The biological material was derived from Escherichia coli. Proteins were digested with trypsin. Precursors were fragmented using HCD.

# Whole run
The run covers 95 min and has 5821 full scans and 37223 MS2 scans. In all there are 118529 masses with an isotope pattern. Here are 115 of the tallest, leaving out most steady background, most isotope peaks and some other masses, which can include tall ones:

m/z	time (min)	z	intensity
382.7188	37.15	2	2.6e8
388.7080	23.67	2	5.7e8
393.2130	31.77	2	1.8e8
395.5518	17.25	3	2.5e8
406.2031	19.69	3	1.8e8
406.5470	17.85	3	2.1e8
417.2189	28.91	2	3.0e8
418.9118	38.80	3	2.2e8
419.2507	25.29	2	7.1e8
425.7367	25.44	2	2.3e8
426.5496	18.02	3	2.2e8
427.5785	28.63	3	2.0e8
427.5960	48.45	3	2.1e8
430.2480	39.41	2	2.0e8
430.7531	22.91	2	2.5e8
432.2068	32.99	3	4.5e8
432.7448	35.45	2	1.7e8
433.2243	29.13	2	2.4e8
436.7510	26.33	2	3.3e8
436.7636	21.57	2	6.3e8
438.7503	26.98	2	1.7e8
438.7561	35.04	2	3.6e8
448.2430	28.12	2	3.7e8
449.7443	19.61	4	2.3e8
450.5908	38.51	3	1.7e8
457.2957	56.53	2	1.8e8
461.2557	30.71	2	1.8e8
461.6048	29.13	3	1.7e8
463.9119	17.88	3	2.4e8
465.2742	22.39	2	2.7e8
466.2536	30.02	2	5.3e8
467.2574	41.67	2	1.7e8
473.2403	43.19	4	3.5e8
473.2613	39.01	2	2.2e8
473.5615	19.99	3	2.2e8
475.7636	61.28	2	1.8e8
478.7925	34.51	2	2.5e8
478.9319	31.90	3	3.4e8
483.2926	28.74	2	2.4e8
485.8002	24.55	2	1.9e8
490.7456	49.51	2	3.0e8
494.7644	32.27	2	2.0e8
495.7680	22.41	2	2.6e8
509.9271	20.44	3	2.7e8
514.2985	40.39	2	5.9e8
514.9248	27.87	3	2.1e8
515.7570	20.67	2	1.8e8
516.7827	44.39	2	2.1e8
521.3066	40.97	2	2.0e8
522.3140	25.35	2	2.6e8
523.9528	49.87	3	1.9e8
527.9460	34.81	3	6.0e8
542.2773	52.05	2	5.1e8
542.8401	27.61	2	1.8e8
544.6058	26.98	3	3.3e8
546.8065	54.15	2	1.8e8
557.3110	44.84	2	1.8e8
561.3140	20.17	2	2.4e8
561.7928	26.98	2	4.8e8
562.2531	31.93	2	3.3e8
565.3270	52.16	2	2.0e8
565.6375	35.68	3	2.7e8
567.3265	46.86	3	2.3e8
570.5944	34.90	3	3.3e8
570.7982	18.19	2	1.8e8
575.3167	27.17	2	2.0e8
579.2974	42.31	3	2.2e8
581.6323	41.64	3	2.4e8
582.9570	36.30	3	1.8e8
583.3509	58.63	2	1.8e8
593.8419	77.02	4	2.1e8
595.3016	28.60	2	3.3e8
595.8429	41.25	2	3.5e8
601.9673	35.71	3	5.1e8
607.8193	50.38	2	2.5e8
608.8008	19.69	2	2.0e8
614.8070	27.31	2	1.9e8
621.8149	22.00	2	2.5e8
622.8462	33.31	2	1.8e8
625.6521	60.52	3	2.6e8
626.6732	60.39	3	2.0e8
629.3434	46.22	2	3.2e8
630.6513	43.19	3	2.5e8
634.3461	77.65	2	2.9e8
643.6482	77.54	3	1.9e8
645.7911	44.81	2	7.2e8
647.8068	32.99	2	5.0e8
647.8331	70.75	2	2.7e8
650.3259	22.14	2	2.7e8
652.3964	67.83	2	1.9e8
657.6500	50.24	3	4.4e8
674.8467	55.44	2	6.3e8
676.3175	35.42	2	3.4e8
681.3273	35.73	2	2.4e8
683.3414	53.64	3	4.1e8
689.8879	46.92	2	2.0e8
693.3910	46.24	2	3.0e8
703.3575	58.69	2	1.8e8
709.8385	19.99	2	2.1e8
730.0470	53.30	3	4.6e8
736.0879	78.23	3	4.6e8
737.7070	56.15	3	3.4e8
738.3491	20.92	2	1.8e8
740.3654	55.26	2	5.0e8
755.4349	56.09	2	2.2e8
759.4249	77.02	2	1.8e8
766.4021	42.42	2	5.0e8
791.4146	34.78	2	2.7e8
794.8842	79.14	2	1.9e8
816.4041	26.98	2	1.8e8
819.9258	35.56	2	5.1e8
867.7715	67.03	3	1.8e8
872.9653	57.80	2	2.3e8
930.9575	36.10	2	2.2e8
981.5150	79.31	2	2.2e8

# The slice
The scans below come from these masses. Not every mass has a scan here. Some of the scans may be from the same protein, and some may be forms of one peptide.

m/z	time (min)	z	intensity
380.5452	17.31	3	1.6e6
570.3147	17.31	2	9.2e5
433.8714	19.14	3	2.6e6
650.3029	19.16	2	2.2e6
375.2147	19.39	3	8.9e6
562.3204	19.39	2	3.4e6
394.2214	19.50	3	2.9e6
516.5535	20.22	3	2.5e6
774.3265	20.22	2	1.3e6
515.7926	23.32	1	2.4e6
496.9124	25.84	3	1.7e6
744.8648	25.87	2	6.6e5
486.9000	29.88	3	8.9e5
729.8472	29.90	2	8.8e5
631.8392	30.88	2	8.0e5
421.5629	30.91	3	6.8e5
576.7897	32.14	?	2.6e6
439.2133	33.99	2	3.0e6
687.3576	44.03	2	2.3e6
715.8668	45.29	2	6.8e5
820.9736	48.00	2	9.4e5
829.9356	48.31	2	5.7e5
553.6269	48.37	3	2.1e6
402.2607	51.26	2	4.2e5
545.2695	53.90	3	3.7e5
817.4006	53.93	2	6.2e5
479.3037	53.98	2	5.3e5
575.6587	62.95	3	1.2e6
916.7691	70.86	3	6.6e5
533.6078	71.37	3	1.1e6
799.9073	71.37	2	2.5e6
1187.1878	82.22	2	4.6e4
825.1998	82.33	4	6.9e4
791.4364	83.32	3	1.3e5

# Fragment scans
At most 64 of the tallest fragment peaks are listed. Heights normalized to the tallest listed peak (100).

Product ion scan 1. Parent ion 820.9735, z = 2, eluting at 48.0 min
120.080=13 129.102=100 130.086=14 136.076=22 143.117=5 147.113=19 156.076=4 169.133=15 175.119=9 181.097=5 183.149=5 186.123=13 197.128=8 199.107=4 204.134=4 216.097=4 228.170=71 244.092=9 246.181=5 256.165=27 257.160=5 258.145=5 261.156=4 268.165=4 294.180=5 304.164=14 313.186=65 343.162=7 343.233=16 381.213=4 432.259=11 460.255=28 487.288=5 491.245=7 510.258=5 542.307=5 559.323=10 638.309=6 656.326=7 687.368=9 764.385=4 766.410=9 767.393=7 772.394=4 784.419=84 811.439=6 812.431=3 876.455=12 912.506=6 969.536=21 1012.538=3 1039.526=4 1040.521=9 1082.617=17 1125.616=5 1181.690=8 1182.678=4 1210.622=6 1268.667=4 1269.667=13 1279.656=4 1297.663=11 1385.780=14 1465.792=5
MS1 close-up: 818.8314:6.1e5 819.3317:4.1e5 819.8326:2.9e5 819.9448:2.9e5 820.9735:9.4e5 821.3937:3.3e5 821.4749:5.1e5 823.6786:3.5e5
Matched peaks:
m/z 147.113: y(1)+ +K
m/z 491.245: y(4)+ +SEQ
m/z 687.368: y(6)+ +PV
m/z 784.419: y(7)+ +P
m/z 912.506: y(8)+ +K
m/z 969.536: y(9)+ +G
m/z 1082.617: y(10)+ +L
m/z 1181.690: y(11)+ +V
m/z 1385.780: y(13)+ +GF
m/z 256.165: b(2)+ +(cam)-VV
m/z 313.186: b(3)+ +G
m/z 460.255: b(4)+ +F
m/z 559.323: b(5)+ +V
m/z 130.086: y(1)-NH3+
m/z 257.160: y(2)-H2O+
m/z 258.145: y(2)-NH3+
m/z 766.410: y(7)-H2O+
m/z 767.393: y(7)-NH3+
m/z 129.102: a(1)+
m/z 228.170: a(2)+
m/z 432.259: a(4)+
m/z 169.133: internal PV-CO
m/z 186.123: internal GK
m/z 197.128: internal PV
m/z 294.180: internal PPV
m/z 304.164: internal VGF
m/z 381.213: internal PPVS
m/z 510.258: internal PPVSE
m/z 638.309: internal PPVSEQ
m/z 120.080: imm(F)
Top candidate: (cam)-VVGFVLGKPPVSEQK (0.75)

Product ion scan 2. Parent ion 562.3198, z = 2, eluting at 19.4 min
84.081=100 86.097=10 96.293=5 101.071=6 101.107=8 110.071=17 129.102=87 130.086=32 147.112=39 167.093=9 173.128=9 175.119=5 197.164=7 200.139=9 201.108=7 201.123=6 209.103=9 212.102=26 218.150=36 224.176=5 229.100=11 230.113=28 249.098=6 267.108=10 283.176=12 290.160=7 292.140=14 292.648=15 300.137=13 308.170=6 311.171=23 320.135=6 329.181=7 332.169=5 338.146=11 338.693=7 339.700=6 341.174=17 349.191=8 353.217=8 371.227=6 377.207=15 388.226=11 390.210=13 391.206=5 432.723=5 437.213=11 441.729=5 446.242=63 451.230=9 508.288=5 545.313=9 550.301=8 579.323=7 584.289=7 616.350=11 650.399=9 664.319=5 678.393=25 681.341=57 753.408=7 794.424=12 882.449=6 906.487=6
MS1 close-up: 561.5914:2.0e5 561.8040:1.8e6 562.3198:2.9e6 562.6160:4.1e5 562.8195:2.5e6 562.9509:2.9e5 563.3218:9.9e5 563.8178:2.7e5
Matched peaks:
m/z 147.112: y(1)+ +K
m/z 218.150: y(2)+ +A
m/z 349.191: y(3)+ +M
m/z 446.242: y(4)+ +P
m/z 545.313: y(5)+ +V
m/z 616.350: y(6)+ +A
m/z 753.408: y(7)+ +H
m/z 377.207: y(7)++
m/z 882.449: y(8)+ +E
m/z 441.729: y(8)++
m/z 371.227: b(3)+ +KLE
m/z 508.288: b(4)+ +H
m/z 579.323: b(5)+ +A
m/z 678.393: b(6)+ +V
m/z 339.700: b(6)++
m/z 388.226: b(7)++ +P
m/z 906.487: b(8)+ +M
m/z 129.102: y(1)-H2O+
m/z 130.086: y(1)-NH3+
m/z 200.139: y(2)-H2O+
m/z 201.123: y(2)-NH3+
m/z 432.723: y(8)-H2O++
m/z 224.176: b(2)-H2O+
m/z 353.217: b(3)-H2O+
m/z 101.107: a(1)+
m/z 650.399: a(6)+
m/z 300.137: internal PMA
m/z 308.170: internal HAV
m/z 320.135: internal EHA-H2O
m/z 338.146: internal EHA
m/z 437.213: internal EHAV
m/z 451.230: internal LEHA
m/z 84.081: imm(K-NH3)
m/z 86.097: imm(L/I)
m/z 110.071: imm(H)
Top candidate: KLEHAVPMAK (0.99)

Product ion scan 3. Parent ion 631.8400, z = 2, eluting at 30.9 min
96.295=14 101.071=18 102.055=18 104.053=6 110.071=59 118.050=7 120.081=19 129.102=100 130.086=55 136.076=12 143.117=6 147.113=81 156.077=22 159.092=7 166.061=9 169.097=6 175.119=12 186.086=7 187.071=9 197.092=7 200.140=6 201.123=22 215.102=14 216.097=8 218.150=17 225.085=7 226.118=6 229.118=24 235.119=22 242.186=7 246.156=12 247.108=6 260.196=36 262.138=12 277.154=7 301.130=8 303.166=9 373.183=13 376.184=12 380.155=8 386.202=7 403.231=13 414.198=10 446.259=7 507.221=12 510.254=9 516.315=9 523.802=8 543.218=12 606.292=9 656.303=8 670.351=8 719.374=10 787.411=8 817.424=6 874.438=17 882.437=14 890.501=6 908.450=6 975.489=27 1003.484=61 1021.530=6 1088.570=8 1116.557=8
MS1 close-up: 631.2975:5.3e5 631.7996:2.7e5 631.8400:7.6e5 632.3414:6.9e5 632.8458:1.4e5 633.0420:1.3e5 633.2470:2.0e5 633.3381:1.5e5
Matched peaks:
m/z 147.113: y(1)+ +K
m/z 260.196: y(2)+ +L
m/z 446.259: y(4)+ +GE
m/z 890.501: y(8)+
m/z 523.802: y(9)++ +R
m/z 373.183: b(3)+ +TDR
m/z 670.351: b(6)+ +PVT
m/z 817.424: b(7)+ +F
m/z 874.438: b(8)+ +G
m/z 1003.484: b(9)+ +E
m/z 1116.557: b(10)+ +L
m/z 129.102: y(1)-H2O+
m/z 130.086: y(1)-NH3+
m/z 242.186: y(2)-H2O+
m/z 975.489: a(9)+
m/z 1088.570: a(10)+
m/z 102.055: imm(E)
m/z 120.081: imm(F)
Top candidate: TDRPVTFGELK (0.99)

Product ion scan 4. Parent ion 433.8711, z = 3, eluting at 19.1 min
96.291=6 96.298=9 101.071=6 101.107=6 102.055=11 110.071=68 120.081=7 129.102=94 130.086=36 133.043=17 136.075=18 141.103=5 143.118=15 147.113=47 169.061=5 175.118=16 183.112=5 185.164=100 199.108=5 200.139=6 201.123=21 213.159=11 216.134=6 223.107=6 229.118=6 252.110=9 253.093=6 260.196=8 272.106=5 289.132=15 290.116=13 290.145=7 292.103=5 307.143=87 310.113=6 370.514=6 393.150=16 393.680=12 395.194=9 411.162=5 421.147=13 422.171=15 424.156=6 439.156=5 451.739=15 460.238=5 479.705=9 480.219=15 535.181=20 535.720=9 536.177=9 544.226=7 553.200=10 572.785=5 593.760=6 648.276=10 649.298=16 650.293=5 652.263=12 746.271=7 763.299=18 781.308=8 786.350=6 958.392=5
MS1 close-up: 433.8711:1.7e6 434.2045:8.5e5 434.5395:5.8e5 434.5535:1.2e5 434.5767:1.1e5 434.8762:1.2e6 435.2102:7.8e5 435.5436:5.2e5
Matched peaks:
m/z 147.113: y(1)+ +K
m/z 307.143: y(2)+ +C(cam)
m/z 422.171: y(3)+ +D
m/z 649.298: y(5)+ +NI
m/z 786.350: y(6)+ +H
m/z 393.680: y(6)++
m/z 479.705: y(8)++ +GD
m/z 544.226: y(9)++ +E
m/z 593.760: y(10)++ +V
m/z 213.159: b(2)+ +LV
m/z 129.102: y(1)-H2O+
m/z 130.086: y(1)-NH3+
m/z 289.132: y(2)-H2O+
m/z 290.116: y(2)-NH3+
m/z 185.164: a(2)+
m/z 201.123: internal VE-CO
m/z 229.118: internal VE
m/z 252.110: internal HN
m/z 253.093: internal DH
m/z 310.113: internal GDH
m/z 424.156: internal GDHN
m/z 439.156: internal EGDH
m/z 480.219: internal DHNI
m/z 101.107: imm(K)
m/z 102.055: imm(E)
m/z 110.071: imm(H)
m/z 133.043: imm(C(cam))
Top candidate: LVEGDHNIDC(cam)K (0.99)

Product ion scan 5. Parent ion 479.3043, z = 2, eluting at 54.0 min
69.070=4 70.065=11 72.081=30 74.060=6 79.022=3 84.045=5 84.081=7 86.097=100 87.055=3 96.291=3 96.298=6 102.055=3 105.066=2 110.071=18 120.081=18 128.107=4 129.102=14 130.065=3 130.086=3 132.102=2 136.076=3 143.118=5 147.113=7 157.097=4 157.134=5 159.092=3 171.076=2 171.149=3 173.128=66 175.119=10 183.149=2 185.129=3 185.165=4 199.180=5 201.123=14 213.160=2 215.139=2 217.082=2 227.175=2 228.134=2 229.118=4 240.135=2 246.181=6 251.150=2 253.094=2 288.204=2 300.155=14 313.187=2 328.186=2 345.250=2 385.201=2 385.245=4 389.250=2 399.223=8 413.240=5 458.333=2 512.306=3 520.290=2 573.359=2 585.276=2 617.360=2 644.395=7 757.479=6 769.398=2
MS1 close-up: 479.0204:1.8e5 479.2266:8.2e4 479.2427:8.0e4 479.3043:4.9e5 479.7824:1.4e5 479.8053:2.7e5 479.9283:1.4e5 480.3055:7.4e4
Matched peaks:
m/z 147.113: y(1)+ +K
m/z 246.181: y(2)+ +V
m/z 345.250: y(3)+ +V
m/z 458.333: y(4)+ +I
m/z 573.359: y(5)+ +D
m/z 644.395: y(6)+ +A
m/z 757.479: y(7)+ +I
m/z 201.123: b(2)+ +SI
m/z 385.245: b(4)+ +IA
m/z 129.102: y(1)-H2O+
m/z 130.086: y(1)-NH3+
m/z 173.128: a(2)+
m/z 157.134: internal IA-CO
m/z 185.129: internal IA
m/z 185.165: internal IV-CO
m/z 199.180: internal II-CO
m/z 213.160: internal IV
m/z 227.175: internal II
m/z 229.118: internal DI
m/z 300.155: internal IAD
m/z 328.186: internal DIV
m/z 399.223: internal ADIV
m/z 413.240: internal IIAD
m/z 72.081: imm(V)
m/z 84.081: imm(K-NH3)
m/z 86.097: imm(L/I)
Top candidate: SIIADIVVK (0.99)

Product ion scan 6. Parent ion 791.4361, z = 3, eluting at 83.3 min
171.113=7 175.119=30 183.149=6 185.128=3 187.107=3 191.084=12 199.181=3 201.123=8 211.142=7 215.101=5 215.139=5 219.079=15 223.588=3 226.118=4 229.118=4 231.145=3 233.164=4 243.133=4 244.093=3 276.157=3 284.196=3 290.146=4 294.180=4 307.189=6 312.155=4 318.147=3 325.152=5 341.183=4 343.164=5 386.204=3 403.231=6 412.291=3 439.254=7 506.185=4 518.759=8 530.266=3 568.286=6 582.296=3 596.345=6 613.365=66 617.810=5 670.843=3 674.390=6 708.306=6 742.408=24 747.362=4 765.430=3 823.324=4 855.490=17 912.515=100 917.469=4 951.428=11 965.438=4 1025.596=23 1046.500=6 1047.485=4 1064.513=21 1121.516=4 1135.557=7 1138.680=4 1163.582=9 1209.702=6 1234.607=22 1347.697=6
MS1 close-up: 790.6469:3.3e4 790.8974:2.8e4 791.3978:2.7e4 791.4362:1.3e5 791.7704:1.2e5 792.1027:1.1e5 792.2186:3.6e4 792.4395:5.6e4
Matched peaks:
m/z 175.119: y(1)+ +R
m/z 290.146: y(2)+ +D
m/z 403.231: y(3)+ +L
m/z 613.365: y(5)+ +PL
m/z 307.189: y(5)++
m/z 742.408: y(6)+ +E
m/z 855.490: y(7)+ +I
m/z 912.515: y(8)+ +G
m/z 1025.596: y(9)+ +L
m/z 1138.680: y(10)+ +L
m/z 1209.702: y(11)+ +A
m/z 219.079: b(2)+ +SM
m/z 318.147: b(3)+ +V
m/z 708.306: b(6)+ +DQF
m/z 823.324: b(7)+ +D
m/z 951.428: b(8)+ +K
m/z 1064.513: b(9)+ +L
m/z 1163.582: b(10)+ +V
m/z 582.296: b(10)++
m/z 1234.607: b(11)+ +A
m/z 617.810: b(11)++
m/z 1347.697: b(12)+ +L
m/z 386.204: y(3)-NH3+
m/z 596.345: y(5)-NH3+
m/z 1046.500: b(9)-H2O+
m/z 1047.485: b(9)-NH3+
m/z 191.084: a(2)+
m/z 171.113: internal VA
m/z 183.149: internal PL-CO
m/z 185.128: internal AL
m/z 187.107: internal VD-CO
m/z 201.123: internal LD-CO
m/z 211.142: internal PL
m/z 215.101: internal VD
m/z 215.139: internal IE-CO
m/z 229.118: internal LD
m/z 243.133: internal IE
m/z 244.093: internal DQ
m/z 284.196: internal LVA
m/z 343.164: internal VDQ
m/z 412.291: internal KLVA
m/z 439.254: internal PLLD
m/z 506.185: internal DQFD
Top candidate: SMVDQFDKLVALLGIEPLLDR (0.99)

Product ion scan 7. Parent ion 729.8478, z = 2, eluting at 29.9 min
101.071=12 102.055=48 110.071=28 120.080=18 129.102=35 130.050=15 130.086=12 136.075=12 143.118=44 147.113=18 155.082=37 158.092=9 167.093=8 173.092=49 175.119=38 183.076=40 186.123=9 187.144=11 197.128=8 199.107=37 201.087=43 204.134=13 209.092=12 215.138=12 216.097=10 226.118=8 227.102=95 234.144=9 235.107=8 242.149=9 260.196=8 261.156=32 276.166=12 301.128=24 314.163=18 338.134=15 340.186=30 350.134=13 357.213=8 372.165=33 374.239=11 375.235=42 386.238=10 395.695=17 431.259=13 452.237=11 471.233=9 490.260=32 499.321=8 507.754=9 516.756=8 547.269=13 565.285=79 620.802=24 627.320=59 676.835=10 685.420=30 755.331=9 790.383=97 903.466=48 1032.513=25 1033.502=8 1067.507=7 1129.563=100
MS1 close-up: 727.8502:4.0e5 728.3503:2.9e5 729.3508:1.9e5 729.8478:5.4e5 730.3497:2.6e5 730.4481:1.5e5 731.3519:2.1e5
Matched peaks:
m/z 175.119: y(1)+ +R
m/z 276.166: y(2)+ +T
m/z 375.235: y(3)+ +V
m/z 490.260: y(4)+ +D
m/z 627.320: y(5)+ +H
m/z 790.383: y(6)+ +Y
m/z 395.695: y(6)++
m/z 903.466: y(7)+ +I
m/z 452.237: y(7)++
m/z 1032.513: y(8)+ +E
m/z 516.756: y(8)++
m/z 1129.563: y(9)+ +P
m/z 565.285: y(9)++
m/z 201.087: b(2)+ +EA
m/z 158.092: y(1)-NH3+
m/z 507.754: y(8)-H2O++
m/z 620.802: y(10)-H2O++
m/z 183.076: b(2)-H2O+
m/z 102.055: a(1)+
m/z 173.092: a(2)+
m/z 199.107: internal EP-CO
m/z 209.092: internal EP-H2O
m/z 227.102: internal EP
m/z 301.128: internal YH
m/z 340.186: internal PEI
m/z 755.331: internal PEIYHD
m/z 110.071: imm(H)
m/z 136.075: imm(Y)
Top candidate: EAEPEIYHDVTR (0.99)

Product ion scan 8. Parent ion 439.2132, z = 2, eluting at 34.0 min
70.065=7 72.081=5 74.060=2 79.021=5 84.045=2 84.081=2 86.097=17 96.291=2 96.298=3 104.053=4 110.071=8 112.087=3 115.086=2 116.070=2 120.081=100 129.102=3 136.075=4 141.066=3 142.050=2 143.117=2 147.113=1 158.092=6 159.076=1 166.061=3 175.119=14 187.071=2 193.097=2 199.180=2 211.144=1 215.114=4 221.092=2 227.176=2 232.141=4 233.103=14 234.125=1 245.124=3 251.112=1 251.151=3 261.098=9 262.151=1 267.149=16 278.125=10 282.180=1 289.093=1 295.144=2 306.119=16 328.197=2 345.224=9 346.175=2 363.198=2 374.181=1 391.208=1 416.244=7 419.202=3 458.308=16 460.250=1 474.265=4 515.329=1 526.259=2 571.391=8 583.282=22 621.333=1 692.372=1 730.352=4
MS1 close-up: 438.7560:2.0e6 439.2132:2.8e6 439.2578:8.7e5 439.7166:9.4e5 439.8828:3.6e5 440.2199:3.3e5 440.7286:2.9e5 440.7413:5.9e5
Matched peaks:
m/z 175.119: y(1)+ +R
m/z 262.151: y(2)+ +S
m/z 363.198: y(3)+ +T
m/z 526.259: y(4)+ +Y
m/z 583.282: y(5)+ +G
m/z 730.352: y(6)+ +F
m/z 295.144: b(2)+ +FF
m/z 158.092: y(1)-NH3+
m/z 245.124: y(2)-NH3+
m/z 346.175: y(3)-NH3+
m/z 267.149: a(2)+
m/z 193.097: internal GY-CO
m/z 221.092: internal GY
m/z 74.060: imm(T)
m/z 112.087: imm(R-NH3)
m/z 120.081: imm(F)
m/z 136.075: imm(Y)
Top candidate: FFGYTSR (0.99)

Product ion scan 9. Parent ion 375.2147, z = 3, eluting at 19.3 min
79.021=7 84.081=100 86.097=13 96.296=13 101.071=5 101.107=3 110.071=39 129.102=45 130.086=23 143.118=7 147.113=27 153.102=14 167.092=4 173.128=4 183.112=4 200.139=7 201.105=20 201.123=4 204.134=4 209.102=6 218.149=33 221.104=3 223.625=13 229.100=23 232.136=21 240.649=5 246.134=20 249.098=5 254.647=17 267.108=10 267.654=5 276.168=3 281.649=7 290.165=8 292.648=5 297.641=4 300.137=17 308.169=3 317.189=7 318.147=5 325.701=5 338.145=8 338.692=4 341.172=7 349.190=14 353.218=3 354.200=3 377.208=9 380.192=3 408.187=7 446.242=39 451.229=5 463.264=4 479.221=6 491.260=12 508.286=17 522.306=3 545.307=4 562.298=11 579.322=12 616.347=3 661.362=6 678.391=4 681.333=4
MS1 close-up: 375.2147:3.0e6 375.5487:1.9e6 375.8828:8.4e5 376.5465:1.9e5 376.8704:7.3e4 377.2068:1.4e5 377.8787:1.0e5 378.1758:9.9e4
Same neutral mass as scan 2, at another charge and at about the same time. Shared peaks include scan 2's b(6)+, y(1)+, y(2)+, y(3)+, y(4)+, y(5)+, y(6)+ and y(7)++.
Matched peaks:
m/z 147.113: y(1)+ +K
m/z 218.149: y(2)+ +A
m/z 349.190: y(3)+ +M
m/z 446.242: y(4)+ +P
m/z 223.625: y(4)++
m/z 545.307: y(5)+ +V
m/z 616.347: y(6)+ +A
m/z 377.208: y(7)++ +H
m/z 508.286: b(4)+
m/z 254.647: b(4)++
m/z 579.322: b(5)+ +A
m/z 290.165: b(5)++
m/z 678.391: b(6)+ +V
m/z 129.102: y(1)-H2O+
m/z 130.086: y(1)-NH3+
m/z 200.139: y(2)-H2O+
m/z 201.123: y(2)-NH3+
m/z 353.218: b(3)-H2O+
m/z 354.200: b(3)-NH3+
m/z 491.260: b(4)-NH3+
m/z 246.134: b(4)-NH3++
m/z 562.298: b(5)-NH3+
m/z 281.649: b(5)-NH3++
m/z 661.362: b(6)-NH3+
m/z 101.107: a(1)+
m/z 201.105: internal PM-CO
m/z 209.102: internal HA
m/z 229.100: internal PM
m/z 249.098: internal EH-H2O
m/z 267.108: internal EH
m/z 300.137: internal PMA
m/z 308.169: internal HAV
m/z 338.145: internal EHA
m/z 380.192: internal LEH
m/z 451.229: internal LEHA
m/z 84.081: imm(K-NH3)
m/z 86.097: imm(L/I)
m/z 110.071: imm(H)
Top candidate: KLEHAVPMAK (0.99)

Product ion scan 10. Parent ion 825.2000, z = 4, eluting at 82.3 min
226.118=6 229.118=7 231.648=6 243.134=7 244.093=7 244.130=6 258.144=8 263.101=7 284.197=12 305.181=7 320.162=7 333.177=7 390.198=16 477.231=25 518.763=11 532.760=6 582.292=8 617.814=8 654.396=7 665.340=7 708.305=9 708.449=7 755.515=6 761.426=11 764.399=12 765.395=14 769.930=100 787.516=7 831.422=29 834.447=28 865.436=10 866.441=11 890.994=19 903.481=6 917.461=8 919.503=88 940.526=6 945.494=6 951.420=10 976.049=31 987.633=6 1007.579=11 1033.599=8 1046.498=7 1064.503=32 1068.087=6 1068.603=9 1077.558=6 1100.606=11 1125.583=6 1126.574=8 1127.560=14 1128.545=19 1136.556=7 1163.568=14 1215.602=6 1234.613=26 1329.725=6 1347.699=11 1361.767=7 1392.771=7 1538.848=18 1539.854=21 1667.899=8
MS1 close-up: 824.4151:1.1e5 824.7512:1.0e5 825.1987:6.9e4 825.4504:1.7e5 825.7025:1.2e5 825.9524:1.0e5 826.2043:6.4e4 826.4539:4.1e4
Against scan 6, this peptide measures about 925.48 Da heavier. Shared peaks include that scan's b(6)+, b(8)+, b(9)+, b(10)+, b(10)++, b(11)+, b(11)++ and b(12)+. Shifted by that mass, divided by the ion's charge: scan 6's y(1)+ to 1100.606 (y(11)+ here), y(5)+ to 1538.848 (y(15)+ here), y(5)++ to 769.930 (y(15)++ here), y(6)+ to 1667.899 (y(16)+ here).
Matched peaks:
m/z 333.177: y(3)+ +GEK
m/z 390.198: y(4)+ +G
m/z 477.231: y(5)+ +S
m/z 831.422: y(9)+
m/z 1100.606: y(11)+ +RL
m/z 1538.848: y(15)+
m/z 769.930: y(15)++
m/z 1667.899: y(16)+ +E
m/z 834.447: y(16)++
m/z 890.994: y(17)++ +I
m/z 919.503: y(18)++ +G
m/z 976.049: y(19)++ +L
m/z 708.305: b(6)+
m/z 951.420: b(8)+ +DK
m/z 1064.503: b(9)+ +L
m/z 532.760: b(9)++
m/z 1163.568: b(10)+ +V
m/z 582.292: b(10)++
m/z 1234.613: b(11)+ +A
m/z 617.814: b(11)++
m/z 1347.699: b(12)+ +L
m/z 258.144: y(2)-H2O+
m/z 761.426: y(15)-NH3++
m/z 1046.498: b(9)-H2O+
m/z 665.340: b(12)-H2O++
m/z 229.118: internal LD
m/z 243.134: internal IE
m/z 244.093: internal DQ
m/z 244.130: internal DK
m/z 263.101: internal FD
m/z 284.197: internal LVA
m/z 1539.854: y(15)+ 13C
Top candidate: SMVDQFDKLVALLGIEPLLDRLPGSLSGGEK (0.99)

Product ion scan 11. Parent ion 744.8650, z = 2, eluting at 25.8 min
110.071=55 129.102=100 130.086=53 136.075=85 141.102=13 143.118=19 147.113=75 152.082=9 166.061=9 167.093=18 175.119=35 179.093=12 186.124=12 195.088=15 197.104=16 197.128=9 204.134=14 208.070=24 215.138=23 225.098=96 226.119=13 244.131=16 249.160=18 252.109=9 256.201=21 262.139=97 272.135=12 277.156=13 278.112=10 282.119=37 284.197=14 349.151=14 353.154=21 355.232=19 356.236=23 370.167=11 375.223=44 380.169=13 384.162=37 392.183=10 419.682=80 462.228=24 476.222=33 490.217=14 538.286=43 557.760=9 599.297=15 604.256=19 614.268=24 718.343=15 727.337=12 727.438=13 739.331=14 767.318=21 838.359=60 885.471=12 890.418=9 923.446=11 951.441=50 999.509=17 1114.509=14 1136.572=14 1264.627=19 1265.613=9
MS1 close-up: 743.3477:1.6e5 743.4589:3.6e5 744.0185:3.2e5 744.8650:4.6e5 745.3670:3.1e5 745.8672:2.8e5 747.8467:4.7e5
Matched peaks:
m/z 147.113: y(1)+ +K
m/z 262.139: y(2)+ +D
m/z 375.223: y(3)+ +L
m/z 538.286: y(4)+ +Y
m/z 885.471: y(7)+ +YAI
m/z 999.509: y(8)+ +N
m/z 1136.572: y(9)+ +H
m/z 1264.627: y(11)+ +GA
m/z 225.098: b(2)+ +SH
m/z 282.119: b(3)+ +G
m/z 353.154: b(4)+ +A
m/z 490.217: b(5)+ +H
m/z 604.256: b(6)+ +N
m/z 767.318: b(7)+ +Y
m/z 384.162: b(7)++
m/z 838.359: b(8)+ +A
m/z 419.682: b(8)++
m/z 951.441: b(9)+ +I
m/z 476.222: b(9)++
m/z 1114.509: b(10)+ +Y
m/z 557.760: b(10)++
m/z 129.102: y(1)-H2O+
m/z 130.086: y(1)-NH3+
m/z 244.131: y(2)-H2O+
m/z 197.104: a(2)+
m/z 739.331: a(7)+
m/z 923.446: a(9)+
m/z 167.093: internal HG-CO
m/z 195.088: internal HG
m/z 249.160: internal IY-CO
m/z 252.109: internal HN
m/z 277.156: internal IY
m/z 278.112: internal NY
m/z 349.151: internal NYA
m/z 380.169: internal GAHN
m/z 392.183: internal YLD
m/z 110.071: imm(H)
m/z 136.075: imm(Y)
Top candidate: SHGAHNYAIYLDK (0.99)

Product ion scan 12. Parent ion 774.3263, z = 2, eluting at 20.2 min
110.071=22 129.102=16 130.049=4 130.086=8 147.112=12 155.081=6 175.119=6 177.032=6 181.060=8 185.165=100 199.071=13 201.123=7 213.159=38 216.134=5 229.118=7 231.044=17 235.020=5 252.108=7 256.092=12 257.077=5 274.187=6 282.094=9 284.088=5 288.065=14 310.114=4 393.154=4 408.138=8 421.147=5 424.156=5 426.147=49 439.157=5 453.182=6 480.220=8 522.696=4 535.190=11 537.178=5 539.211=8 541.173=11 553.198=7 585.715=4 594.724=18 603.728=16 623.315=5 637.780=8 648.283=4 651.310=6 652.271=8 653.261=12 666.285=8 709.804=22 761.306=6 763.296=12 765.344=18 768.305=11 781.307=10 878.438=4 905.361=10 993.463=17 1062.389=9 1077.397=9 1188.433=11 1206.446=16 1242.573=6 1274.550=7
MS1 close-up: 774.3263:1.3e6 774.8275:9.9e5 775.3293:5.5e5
Against scan 4, the neutral mass is about 248.05 Da heavier. The peaks in common include scan 4's b(2)+ and y(1)+. Shifted by that mass, divided by the ion's charge: that scan's y(8)++ to 603.728.
Matched peaks:
m/z 147.112: y(1)+ +K
m/z 1206.446: y(8)+
m/z 603.728: y(8)++
m/z 213.159: b(2)+ +LV
m/z 651.310: b(6)+
m/z 765.344: b(7)+ +N
m/z 878.438: b(8)+ +I
m/z 993.463: b(9)+ +D
m/z 129.102: y(1)-H2O+
m/z 130.086: y(1)-NH3+
m/z 537.178: y(2)-H2O+
m/z 1188.433: y(8)-H2O+
m/z 594.724: y(8)-H2O++
m/z 185.165: a(2)+
m/z 623.315: a(6)+
m/z 310.114: internal GDH
m/z 424.156: internal GDHN
m/z 439.157: internal EGDH
m/z 480.220: internal DHNI
m/z 110.071: imm(H)
Top candidate: LVEGDHNIDC(gsh)K (0.90)

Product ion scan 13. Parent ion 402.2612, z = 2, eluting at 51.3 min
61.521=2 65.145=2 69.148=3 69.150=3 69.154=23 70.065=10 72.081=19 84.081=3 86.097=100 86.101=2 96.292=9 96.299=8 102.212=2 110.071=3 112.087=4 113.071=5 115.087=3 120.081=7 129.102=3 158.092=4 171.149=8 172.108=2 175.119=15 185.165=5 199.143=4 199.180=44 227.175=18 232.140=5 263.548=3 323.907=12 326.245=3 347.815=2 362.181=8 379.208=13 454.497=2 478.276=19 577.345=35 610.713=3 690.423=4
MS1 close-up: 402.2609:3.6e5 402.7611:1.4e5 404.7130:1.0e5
Matched peaks:
m/z 175.119: y(1)+ +R
m/z 232.140: y(2)+ +G
m/z 379.208: y(3)+ +F
m/z 478.276: y(4)+ +V
m/z 577.345: y(5)+ +V
m/z 690.423: y(6)+ +L
m/z 227.175: b(2)+ +LL
m/z 326.245: b(3)+ +V
m/z 158.092: y(1)-NH3+
m/z 362.181: y(3)-NH3+
m/z 199.180: a(2)+
m/z 171.149: internal VV-CO
m/z 199.143: internal VV
m/z 72.081: imm(V)
m/z 86.097: imm(L/I)
m/z 112.087: imm(R-NH3)
m/z 120.081: imm(F)
Top candidate: LLVVFGR (0.99)

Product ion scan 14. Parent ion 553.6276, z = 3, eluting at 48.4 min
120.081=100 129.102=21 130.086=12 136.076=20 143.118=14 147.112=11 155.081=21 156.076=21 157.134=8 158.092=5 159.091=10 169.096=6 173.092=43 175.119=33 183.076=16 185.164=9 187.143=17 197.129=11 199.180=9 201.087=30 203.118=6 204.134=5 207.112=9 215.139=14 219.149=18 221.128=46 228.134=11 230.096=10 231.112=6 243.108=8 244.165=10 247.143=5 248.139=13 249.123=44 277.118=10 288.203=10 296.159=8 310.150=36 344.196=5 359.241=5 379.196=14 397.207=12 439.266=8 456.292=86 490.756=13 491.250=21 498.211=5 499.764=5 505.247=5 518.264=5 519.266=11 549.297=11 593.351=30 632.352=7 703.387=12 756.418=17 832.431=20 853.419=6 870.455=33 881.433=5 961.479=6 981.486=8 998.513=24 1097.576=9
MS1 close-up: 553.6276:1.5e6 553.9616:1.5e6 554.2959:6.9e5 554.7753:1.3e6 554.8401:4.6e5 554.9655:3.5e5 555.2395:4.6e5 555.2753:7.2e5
Matched peaks:
m/z 175.119: y(1)+ +R
m/z 288.203: y(2)+ +L
m/z 359.241: y(3)+ +A
m/z 456.292: y(4)+ +P
m/z 593.351: y(5)+ +H
m/z 756.418: y(6)+ +Y
m/z 870.455: y(7)+ +N
m/z 998.513: y(8)+ +Q
m/z 499.764: y(8)++
m/z 1097.576: y(9)+ +V
m/z 549.297: y(9)++
m/z 201.087: b(2)+ +EA
m/z 158.092: y(1)-NH3+
m/z 439.266: y(4)-NH3+
m/z 853.419: y(7)-NH3+
m/z 981.486: y(8)-NH3+
m/z 491.250: y(8)-NH3++
m/z 183.076: b(2)-H2O+
m/z 296.159: b(3)-H2O+
m/z 397.207: b(4)-H2O+
m/z 173.092: a(2)+
m/z 169.096: internal PA
m/z 187.143: internal LT-CO
m/z 197.129: internal LT-H2O
m/z 215.139: internal LT
m/z 219.149: internal FV-CO
m/z 221.128: internal TF-CO
m/z 228.134: internal VQ
m/z 231.112: internal TF-H2O
m/z 243.108: internal QN
m/z 247.143: internal FV
m/z 249.123: internal TF
m/z 120.081: imm(F)
m/z 136.076: imm(Y)
Top candidate: EALTFVQNYHPALR (0.99)

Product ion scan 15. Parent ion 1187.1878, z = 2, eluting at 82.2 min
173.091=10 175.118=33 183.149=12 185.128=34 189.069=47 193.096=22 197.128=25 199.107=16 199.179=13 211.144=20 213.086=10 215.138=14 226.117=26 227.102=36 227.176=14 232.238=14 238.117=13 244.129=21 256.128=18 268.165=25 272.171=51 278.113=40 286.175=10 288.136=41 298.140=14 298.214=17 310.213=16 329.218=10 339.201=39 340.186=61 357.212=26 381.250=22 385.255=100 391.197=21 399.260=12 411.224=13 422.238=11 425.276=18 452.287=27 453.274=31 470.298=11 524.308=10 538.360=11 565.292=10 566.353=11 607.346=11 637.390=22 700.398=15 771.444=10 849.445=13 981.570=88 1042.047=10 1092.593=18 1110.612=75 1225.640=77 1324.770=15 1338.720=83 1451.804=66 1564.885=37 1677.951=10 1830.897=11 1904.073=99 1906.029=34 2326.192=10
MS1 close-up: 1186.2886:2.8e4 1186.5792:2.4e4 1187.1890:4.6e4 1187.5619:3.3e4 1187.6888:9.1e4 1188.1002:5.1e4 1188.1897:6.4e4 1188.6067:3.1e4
Matched peaks:
m/z 175.118: y(1)+ +R
m/z 272.171: y(2)+ +P
m/z 385.255: y(3)+ +I
m/z 700.398: y(6)+ +SLD
m/z 981.570: y(9)+ +PLA
m/z 1110.612: y(10)+ +E
m/z 1225.640: y(11)+ +D
m/z 1338.720: y(12)+ +L
m/z 1451.804: y(13)+ +L
m/z 1564.885: y(14)+ +L
m/z 1904.073: y(17)+ +PEL
m/z 185.128: b(2)+ +AL
m/z 298.214: b(3)+ +L
m/z 399.260: b(4)+ +T
m/z 470.298: b(5)+ +A
m/z 1092.593: y(10)-H2O+
m/z 381.250: b(4)-H2O+
m/z 452.287: b(5)-H2O+
m/z 173.091: internal TA
m/z 183.149: internal PL-CO
m/z 197.128: internal LT-H2O
m/z 199.107: internal PE-CO
m/z 199.179: internal LL-CO
m/z 211.144: internal PL
m/z 215.138: internal LT
m/z 227.102: internal PE
m/z 227.176: internal LL
m/z 268.165: internal LTA-H2O
m/z 286.175: internal LTA
m/z 298.140: internal APE
m/z 340.186: internal PEL
m/z 411.224: internal APEL
m/z 566.353: internal PELLL
Top candidate: ALLTAPELLLLDEPLASLDIPR (0.99)

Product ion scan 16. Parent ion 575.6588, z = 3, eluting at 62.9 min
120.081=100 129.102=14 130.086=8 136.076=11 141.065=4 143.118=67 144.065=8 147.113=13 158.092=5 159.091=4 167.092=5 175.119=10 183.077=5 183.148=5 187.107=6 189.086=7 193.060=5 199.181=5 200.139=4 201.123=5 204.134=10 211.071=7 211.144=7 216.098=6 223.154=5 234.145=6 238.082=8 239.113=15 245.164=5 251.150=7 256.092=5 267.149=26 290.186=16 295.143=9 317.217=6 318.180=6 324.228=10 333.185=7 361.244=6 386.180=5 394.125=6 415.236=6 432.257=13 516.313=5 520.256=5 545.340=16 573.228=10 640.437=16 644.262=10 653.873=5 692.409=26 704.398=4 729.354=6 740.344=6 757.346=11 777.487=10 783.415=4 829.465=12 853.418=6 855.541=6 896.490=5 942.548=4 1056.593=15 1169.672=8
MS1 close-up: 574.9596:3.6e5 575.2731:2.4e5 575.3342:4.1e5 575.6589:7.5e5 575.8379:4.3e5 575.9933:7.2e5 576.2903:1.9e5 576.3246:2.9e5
Matched peaks:
m/z 175.119: y(1)+ +R
m/z 333.185: y(3)+ +TG
m/z 432.257: y(4)+ +V
m/z 545.340: y(5)+ +I
m/z 692.409: y(6)+ +F
m/z 829.465: y(7)+ +H
m/z 415.236: y(7)++
m/z 942.548: y(8)+ +L
m/z 1056.593: y(9)+ +N
m/z 1169.672: y(10)+ +I
m/z 653.873: y(11)++ +H
m/z 704.398: y(12)++ +T
m/z 318.180: b(2)+ +(cam)-LF
m/z 783.415: b(6)+
m/z 896.490: b(7)+ +L
m/z 158.092: y(1)-NH3+
m/z 143.118: a(1)+
m/z 290.186: a(2)+
m/z 201.123: internal VT
m/z 223.154: internal HI-CO
m/z 239.113: internal TH
m/z 251.150: internal HI
m/z 386.180: internal FTH
m/z 120.081: imm(F)
Top candidate: (cam)-LFTHINLHFIVTGR (0.70)

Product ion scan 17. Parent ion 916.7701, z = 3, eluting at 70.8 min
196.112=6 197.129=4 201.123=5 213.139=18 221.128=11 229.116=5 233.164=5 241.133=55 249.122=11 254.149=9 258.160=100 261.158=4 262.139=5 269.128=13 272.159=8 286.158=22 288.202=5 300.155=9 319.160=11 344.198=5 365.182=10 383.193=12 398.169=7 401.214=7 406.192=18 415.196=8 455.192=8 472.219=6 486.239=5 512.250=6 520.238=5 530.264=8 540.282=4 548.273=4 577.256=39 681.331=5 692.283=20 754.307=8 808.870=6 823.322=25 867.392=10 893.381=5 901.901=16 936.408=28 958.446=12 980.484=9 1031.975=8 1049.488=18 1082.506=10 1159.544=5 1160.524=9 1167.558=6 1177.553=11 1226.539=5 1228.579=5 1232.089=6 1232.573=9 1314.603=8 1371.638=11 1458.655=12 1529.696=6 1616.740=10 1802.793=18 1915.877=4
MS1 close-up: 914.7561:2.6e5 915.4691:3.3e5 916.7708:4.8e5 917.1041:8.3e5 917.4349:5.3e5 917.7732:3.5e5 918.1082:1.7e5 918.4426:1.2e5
Matched peaks:
m/z 262.139: y(2)+ +DK
m/z 319.160: y(3)+ +G
m/z 406.192: y(4)+ +S
m/z 520.238: y(5)+ +N
m/z 577.256: y(6)+ +G
m/z 692.283: y(7)+ +D
m/z 823.322: y(8)+ +M
m/z 936.408: y(9)+ +L
m/z 1049.488: y(10)+ +I
m/z 1177.553: y(11)+ +Q
m/z 1314.603: y(12)+ +H
m/z 1371.638: y(13)+ +G
m/z 1458.655: y(14)+ +S
m/z 1529.696: y(15)+ +A
m/z 1616.740: y(16)+ +S
m/z 808.870: y(16)++
m/z 1802.793: y(18)+ +GE
m/z 901.901: y(18)++
m/z 1915.877: y(19)+ +L
m/z 958.446: y(19)++
m/z 1031.975: y(20)++ +F
m/z 1082.506: y(21)++ +T
m/z 1167.558: y(23)++ +GL
m/z 286.158: b(2)+ +WV
m/z 415.196: b(3)+ +E
m/z 472.219: b(4)+ +G
m/z 1159.544: y(11)-H2O+
m/z 1160.524: y(11)-NH3+
m/z 893.381: y(18)-NH3++
m/z 258.160: a(2)+
m/z 201.123: internal VE-CO
m/z 221.128: internal TF-CO
m/z 229.116: internal VE
m/z 233.164: internal FL-CO
m/z 249.122: internal TF
m/z 254.149: internal GLT-H2O
m/z 261.158: internal FL
m/z 272.159: internal GLT
m/z 300.155: internal EGL
Top candidate: WVEGLTFLGESASGHQILMDGNSGDK (0.99)

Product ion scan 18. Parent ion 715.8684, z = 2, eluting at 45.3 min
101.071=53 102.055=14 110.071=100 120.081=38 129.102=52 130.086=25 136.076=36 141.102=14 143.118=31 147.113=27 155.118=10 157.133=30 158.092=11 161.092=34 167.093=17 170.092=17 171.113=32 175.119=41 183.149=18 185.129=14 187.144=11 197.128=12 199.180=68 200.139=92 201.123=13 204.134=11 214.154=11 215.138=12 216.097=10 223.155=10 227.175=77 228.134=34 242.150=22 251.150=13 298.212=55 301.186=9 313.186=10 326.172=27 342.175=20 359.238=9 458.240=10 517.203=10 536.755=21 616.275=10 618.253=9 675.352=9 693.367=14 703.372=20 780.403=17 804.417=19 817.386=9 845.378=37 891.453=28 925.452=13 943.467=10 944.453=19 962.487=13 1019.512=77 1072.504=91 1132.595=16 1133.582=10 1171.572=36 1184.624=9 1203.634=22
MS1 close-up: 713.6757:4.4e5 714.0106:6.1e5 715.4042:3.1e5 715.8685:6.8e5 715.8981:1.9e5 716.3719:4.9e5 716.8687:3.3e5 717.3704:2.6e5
Matched peaks:
m/z 161.092: y(2)+ +AA
m/z 228.134: b(2)+ +(cam)-AV
m/z 342.175: b(3)+ +N
m/z 693.367: b(6)+ +ITH
m/z 780.403: b(7)+ +S
m/z 943.467: b(8)+ +Y
m/z 1072.504: b(9)+ +E
m/z 536.755: b(9)++
m/z 1171.572: b(10)+ +V
m/z 242.150: y(3)-H2O+
m/z 675.352: b(6)-H2O+
m/z 925.452: b(8)-H2O+
m/z 101.071: a(1)+
m/z 200.139: a(2)+
m/z 517.203: internal HSYE
m/z 102.055: imm(E)
m/z 110.071: imm(H)
m/z 136.076: imm(Y)
Top candidate: (cam)-AVNITHSYEVVAA (0.60)

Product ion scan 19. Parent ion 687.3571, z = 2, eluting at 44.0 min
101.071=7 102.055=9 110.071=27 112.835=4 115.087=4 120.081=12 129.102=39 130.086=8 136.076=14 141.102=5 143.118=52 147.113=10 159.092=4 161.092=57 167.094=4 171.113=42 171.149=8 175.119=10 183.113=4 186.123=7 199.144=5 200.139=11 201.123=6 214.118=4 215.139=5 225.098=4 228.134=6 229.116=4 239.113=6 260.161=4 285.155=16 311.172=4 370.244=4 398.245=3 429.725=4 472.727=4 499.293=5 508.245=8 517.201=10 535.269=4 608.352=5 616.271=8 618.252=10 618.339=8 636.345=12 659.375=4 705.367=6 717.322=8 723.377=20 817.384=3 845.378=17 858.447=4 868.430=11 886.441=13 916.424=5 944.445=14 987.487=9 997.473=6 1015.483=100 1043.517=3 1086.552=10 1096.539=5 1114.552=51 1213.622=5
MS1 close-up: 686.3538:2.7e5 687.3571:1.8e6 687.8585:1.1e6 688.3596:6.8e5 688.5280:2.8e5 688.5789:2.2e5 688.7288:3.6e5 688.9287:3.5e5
Matched peaks:
m/z 161.092: y(2)+ +AA
m/z 260.161: y(3)+ +V
m/z 171.113: b(2)+ +AV
m/z 285.155: b(3)+ +N
m/z 636.345: b(6)+ +ITH
m/z 723.377: b(7)+ +S
m/z 886.441: b(8)+ +Y
m/z 1015.483: b(9)+ +E
m/z 508.245: b(9)++
m/z 1114.552: b(10)+ +V
m/z 1213.622: b(11)+ +V
m/z 618.339: b(6)-H2O+
m/z 705.367: b(7)-H2O+
m/z 868.430: b(8)-H2O+
m/z 997.473: b(9)-H2O+
m/z 1096.539: b(10)-H2O+
m/z 143.118: a(2)+
m/z 608.352: a(6)+
m/z 858.447: a(8)+
m/z 987.487: a(9)+
m/z 1086.552: a(10)+
m/z 171.149: internal VV-CO
m/z 186.123: internal VN-CO
m/z 199.144: internal VV
m/z 200.139: internal NI-CO
m/z 201.123: internal EV-CO
m/z 214.118: internal VN
m/z 215.139: internal IT
m/z 225.098: internal HS
m/z 228.134: internal NI
m/z 229.116: internal EV
m/z 239.113: internal TH
m/z 517.201: internal HSYE
m/z 102.055: imm(E)
m/z 110.071: imm(H)
m/z 136.076: imm(Y)
Top candidate: AVNITHSYEVVAA (0.99)

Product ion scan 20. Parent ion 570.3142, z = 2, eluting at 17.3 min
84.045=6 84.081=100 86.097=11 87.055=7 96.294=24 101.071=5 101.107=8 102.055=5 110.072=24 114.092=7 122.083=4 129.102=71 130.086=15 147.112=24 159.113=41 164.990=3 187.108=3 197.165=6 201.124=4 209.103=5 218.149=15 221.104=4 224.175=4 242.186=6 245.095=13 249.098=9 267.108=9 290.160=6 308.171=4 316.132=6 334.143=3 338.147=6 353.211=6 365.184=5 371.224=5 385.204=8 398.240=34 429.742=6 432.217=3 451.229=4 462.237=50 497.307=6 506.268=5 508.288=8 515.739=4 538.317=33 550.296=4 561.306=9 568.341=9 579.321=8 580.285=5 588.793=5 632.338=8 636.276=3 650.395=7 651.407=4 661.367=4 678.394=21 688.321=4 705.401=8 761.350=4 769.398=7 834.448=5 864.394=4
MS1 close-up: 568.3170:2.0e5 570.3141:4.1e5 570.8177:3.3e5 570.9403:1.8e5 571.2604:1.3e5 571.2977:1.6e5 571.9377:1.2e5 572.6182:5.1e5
Against scan 2, the neutral mass is about 15.99 Da heavier. Recurring here: that scan's b(3)+, b(4)+, b(5)+, b(6)+, y(1)+ and y(2)+. Shifted by that mass: scan 2's y(3)+ to 365.184, y(4)+ to 462.237, y(5)+ to 561.306, y(6)+ to 632.338, y(7)+ to 769.398.
Matched peaks:
m/z 147.112: y(1)+ +K
m/z 218.149: y(2)+ +A
m/z 365.184: y(3)+ +M(ox)
m/z 462.237: y(4)+ +P
m/z 561.306: y(5)+ +V
m/z 632.338: y(6)+ +A
m/z 769.398: y(7)+ +H
m/z 385.204: y(7)++
m/z 506.268: y(9)++ +LE
m/z 242.186: b(2)+ +KL
m/z 371.224: b(3)+ +E
m/z 508.288: b(4)+ +H
m/z 579.321: b(5)+ +A
m/z 678.394: b(6)+ +V
m/z 129.102: y(1)-H2O+
m/z 130.086: y(1)-NH3+
m/z 201.124: y(2)-NH3+
m/z 398.240: y(4)-CH4SO+
m/z 497.307: y(5)-CH4SO+
m/z 568.341: y(6)-CH4SO+
m/z 705.401: y(7)-CH4SO+
m/z 834.448: y(8)-CH4SO+
m/z 224.175: b(2)-H2O+
m/z 661.367: b(6)-NH3+
m/z 101.107: a(1)+
m/z 650.395: a(6)+
m/z 538.317: precursor-CH4SO++
m/z 308.171: internal HAV
m/z 316.132: internal PM(ox)A
m/z 338.147: internal EHA
m/z 451.229: internal LEHA
m/z 84.045: imm(E-H2O)
m/z 84.081: imm(K-NH3)
m/z 86.097: imm(L/I)
m/z 102.055: imm(E)
m/z 110.072: imm(H)
Top candidate: KLEHAVPM(ox)AK (0.99)

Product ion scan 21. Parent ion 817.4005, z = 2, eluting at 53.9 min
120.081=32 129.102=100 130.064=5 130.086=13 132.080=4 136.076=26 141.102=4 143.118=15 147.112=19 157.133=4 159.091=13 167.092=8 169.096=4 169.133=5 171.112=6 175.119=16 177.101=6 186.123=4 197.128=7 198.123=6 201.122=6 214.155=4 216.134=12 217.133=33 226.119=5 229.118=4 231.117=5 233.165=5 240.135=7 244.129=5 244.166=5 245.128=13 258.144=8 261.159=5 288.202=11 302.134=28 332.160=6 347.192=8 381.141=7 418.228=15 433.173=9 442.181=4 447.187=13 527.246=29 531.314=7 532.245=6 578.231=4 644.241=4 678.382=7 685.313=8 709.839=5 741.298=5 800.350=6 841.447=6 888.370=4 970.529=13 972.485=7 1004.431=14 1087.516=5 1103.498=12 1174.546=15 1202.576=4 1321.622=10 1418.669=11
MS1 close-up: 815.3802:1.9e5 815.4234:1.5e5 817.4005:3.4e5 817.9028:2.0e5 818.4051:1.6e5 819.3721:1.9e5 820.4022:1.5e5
Matched peaks:
m/z 147.112: y(1)+ +K
m/z 347.192: y(3)+ +AE
m/z 418.228: y(4)+ +A
m/z 531.314: y(5)+ +L
m/z 678.382: y(6)+ +F
m/z 841.447: y(7)+ +Y
m/z 972.485: y(8)+ +M
m/z 1087.516: y(9)+ +D
m/z 1174.546: y(10)+ +S
m/z 1321.622: y(11)+ +F
m/z 1418.669: y(12)+ +P
m/z 709.839: y(12)++
m/z 216.134: b(2)+ +SK
m/z 1103.498: b(9)+
m/z 129.102: y(1)-H2O+
m/z 130.086: y(1)-NH3+
m/z 258.144: y(2)-H2O+
m/z 198.123: b(2)-H2O+
m/z 332.160: internal PFS
m/z 442.181: internal MYF
m/z 447.187: internal PFSD
m/z 578.231: internal PFSDM
m/z 120.081: imm(F)
m/z 136.076: imm(Y)
Top candidate: SKPFSDMYFLAAEK (0.99)

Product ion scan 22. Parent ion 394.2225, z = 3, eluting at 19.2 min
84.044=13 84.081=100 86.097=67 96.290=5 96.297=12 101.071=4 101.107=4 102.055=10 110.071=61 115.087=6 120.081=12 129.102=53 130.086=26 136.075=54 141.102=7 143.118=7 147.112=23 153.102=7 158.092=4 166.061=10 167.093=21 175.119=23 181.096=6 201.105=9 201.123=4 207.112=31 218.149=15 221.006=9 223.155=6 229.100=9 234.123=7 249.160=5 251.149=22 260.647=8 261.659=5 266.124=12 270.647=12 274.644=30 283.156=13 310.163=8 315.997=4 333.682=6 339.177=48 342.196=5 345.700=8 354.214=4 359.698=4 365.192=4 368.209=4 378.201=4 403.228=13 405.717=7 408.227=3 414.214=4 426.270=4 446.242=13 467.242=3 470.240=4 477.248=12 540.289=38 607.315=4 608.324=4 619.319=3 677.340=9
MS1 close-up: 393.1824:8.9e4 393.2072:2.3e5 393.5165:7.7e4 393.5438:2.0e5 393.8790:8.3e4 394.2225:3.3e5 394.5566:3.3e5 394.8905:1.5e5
Against scan 2, the neutral mass is about 57.02 Da heavier. Shared peaks include scan 2's y(1)+, y(2)+ and y(4)+. Shifted by that mass, divided by the ion's charge: that scan's b(6)++ to 368.209, y(7)++ to 405.717, y(8)++ to 470.240.
Matched peaks:
m/z 147.112: y(1)+ +K
m/z 218.149: y(2)+ +A
m/z 446.242: y(4)+ +PM
m/z 405.717: y(7)++ +H(cam)AV
m/z 470.240: y(8)++ +E
m/z 283.156: b(4)++
m/z 368.209: b(6)++ +AV
m/z 129.102: y(1)-H2O+
m/z 130.086: y(1)-NH3+
m/z 201.123: y(2)-NH3+
m/z 274.644: b(4)-NH3++
m/z 619.319: b(5)-NH3+
m/z 310.163: b(5)-NH3++
m/z 359.698: b(6)-NH3++
m/z 408.227: b(7)-NH3++
m/z 101.107: a(1)+
m/z 365.192: internal H(cam)AV
m/z 84.044: imm(E-H2O)
m/z 84.081: imm(K-NH3)
m/z 86.097: imm(L/I)
m/z 102.055: imm(E)
m/z 110.071: imm(H)
Top candidate: KLEH(cam)AVPMAK (0.75)

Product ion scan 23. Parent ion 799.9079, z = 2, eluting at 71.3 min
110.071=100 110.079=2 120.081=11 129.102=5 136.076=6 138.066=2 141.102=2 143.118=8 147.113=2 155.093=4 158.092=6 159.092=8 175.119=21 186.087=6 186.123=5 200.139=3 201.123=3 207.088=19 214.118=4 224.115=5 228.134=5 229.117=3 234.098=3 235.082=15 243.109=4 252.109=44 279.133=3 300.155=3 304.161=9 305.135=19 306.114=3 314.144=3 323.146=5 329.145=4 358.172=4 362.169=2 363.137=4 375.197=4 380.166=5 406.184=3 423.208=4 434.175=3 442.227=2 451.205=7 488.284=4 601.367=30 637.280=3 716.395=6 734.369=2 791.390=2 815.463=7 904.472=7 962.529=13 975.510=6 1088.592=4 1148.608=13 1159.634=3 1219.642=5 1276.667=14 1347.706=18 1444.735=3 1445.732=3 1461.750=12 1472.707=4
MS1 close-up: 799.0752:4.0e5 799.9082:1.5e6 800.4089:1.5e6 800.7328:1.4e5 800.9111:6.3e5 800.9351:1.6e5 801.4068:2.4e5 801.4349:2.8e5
Matched peaks:
m/z 175.119: y(1)+ +R
m/z 304.161: y(2)+ +E
m/z 375.197: y(3)+ +A
m/z 488.284: y(4)+ +L
m/z 601.367: y(5)+ +L
m/z 716.395: y(6)+ +D
m/z 815.463: y(7)+ +V
m/z 962.529: y(8)+ +F
m/z 1148.608: y(9)+ +W
m/z 1219.642: y(10)+ +A
m/z 1276.667: y(11)+ +G
m/z 1347.706: y(12)+ +A
m/z 1461.750: y(13)+ +N
m/z 252.109: b(2)+ +HN
m/z 323.146: b(3)+ +A
m/z 380.166: b(4)+ +G
m/z 451.205: b(5)+ +A
m/z 637.280: b(6)+ +W
m/z 158.092: y(1)-NH3+
m/z 358.172: y(3)-NH3+
m/z 234.098: b(2)-H2O+
m/z 235.082: b(2)-NH3+
m/z 305.135: b(3)-H2O+
m/z 363.137: b(4)-NH3+
m/z 434.175: b(5)-NH3+
m/z 224.115: a(2)+
m/z 423.208: a(5)+
m/z 791.390: precursor-NH3++
m/z 186.087: internal NA
m/z 201.123: internal DL-CO
m/z 229.117: internal DL
m/z 243.109: internal NAG
m/z 314.144: internal NAGA
m/z 362.169: internal FVD
m/z 110.071: imm(H)
m/z 120.081: imm(F)
m/z 159.092: imm(W)
Top candidate: HNAGAWFVDLLAER (0.99)

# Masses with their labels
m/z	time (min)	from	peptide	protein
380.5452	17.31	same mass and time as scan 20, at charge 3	KLEHAVPM(ox)AK	eda
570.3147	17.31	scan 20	KLEHAVPM(ox)AK	eda
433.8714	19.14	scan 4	LVEGDHNIDC(cam)K	yjdM
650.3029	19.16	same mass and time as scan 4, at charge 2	LVEGDHNIDC(cam)K	yjdM
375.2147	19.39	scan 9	KLEHAVPMAK	eda
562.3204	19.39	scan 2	KLEHAVPMAK	eda
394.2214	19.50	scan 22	KLEH(cam)AVPMAK (uncertain)	eda, if the peptide is right
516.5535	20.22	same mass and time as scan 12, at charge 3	LVEGDHNIDC(gsh)K	yjdM
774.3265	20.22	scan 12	LVEGDHNIDC(gsh)K	yjdM
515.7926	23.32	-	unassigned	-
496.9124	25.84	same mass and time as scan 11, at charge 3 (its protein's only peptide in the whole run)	SHGAHNYAIYLDK	rhaM (rests on one peptide)
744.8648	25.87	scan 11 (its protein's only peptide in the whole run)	SHGAHNYAIYLDK	rhaM (rests on one peptide)
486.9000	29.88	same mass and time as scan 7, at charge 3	EAEPEIYHDVTR	yigB
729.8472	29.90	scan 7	EAEPEIYHDVTR	yigB
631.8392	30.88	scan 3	TDRPVTFGELK	bcsB
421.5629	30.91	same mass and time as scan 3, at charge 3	TDRPVTFGELK	bcsB
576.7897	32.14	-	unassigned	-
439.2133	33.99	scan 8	FFGYTSR	pth
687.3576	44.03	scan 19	AVNITHSYEVVAA	yhfA
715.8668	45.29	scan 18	(cam)-AVNITHSYEVVAA (uncertain)	yhfA, if the peptide is right
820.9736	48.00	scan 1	(cam)-VVGFVLGKPPVSEQK (uncertain)	pth, if the peptide is right
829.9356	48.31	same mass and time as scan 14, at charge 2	EALTFVQNYHPALR	yigB
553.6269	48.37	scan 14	EALTFVQNYHPALR	yigB
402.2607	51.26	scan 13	LLVVFGR	bcsB
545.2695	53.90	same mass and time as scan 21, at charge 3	SKPFSDMYFLAAEK	yigB
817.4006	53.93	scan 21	SKPFSDMYFLAAEK	yigB
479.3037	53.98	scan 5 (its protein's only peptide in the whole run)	SIIADIVVK	fsaA (rests on one peptide)
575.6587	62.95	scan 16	(cam)-LFTHINLHFIVTGR (uncertain)	yhfA, if the peptide is right
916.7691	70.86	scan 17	WVEGLTFLGESASGHQILMDGNSGDK	yhfA
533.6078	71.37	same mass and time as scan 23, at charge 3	HNAGAWFVDLLAER	pth
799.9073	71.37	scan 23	HNAGAWFVDLLAER	pth
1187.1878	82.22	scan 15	ALLTAPELLLLDEPLASLDIPR	modC
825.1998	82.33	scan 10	SMVDQFDKLVALLGIEPLLDRLPGSLSGGEK	modC
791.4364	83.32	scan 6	SMVDQFDKLVALLGIEPLLDR	modC

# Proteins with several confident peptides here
- Scans 3 and 13: 2 peptides of Cyclic di-GMP-binding protein (bcsB, Q8X5L8). These scans cover residues 314-320 and 366-376 of its 785 residues.
- Scans 6, 10 and 15: 3 peptides of Molybdenum import ATP-binding protein ModC (modC, Q8X4V7). These scans cover residues 104-134 and 142-163 of its 352 residues.
- Scans 7, 14 and 21: 3 peptides of 5-amino-6-(5-phospho-D-ribitylamino)uracil phosphatase YigB (yigB, P0ADP0). These scans cover residues 34-47, 63-74 and 162-175 of its 238 residues.
- Scans 8 and 23: 2 peptides of Peptidyl-tRNA hydrolase (pth, P0A7D3). These scans cover residues 21-34 and 45-51 of its 194 residues. Scan 1 may belong here too.
- Scans 17 and 19: 2 peptides of Protein YhfA (yhfA, P0ADX3). These scans cover residues 7-32 and 122-134 of its 134 residues. Scans 16 and 18 may belong here too.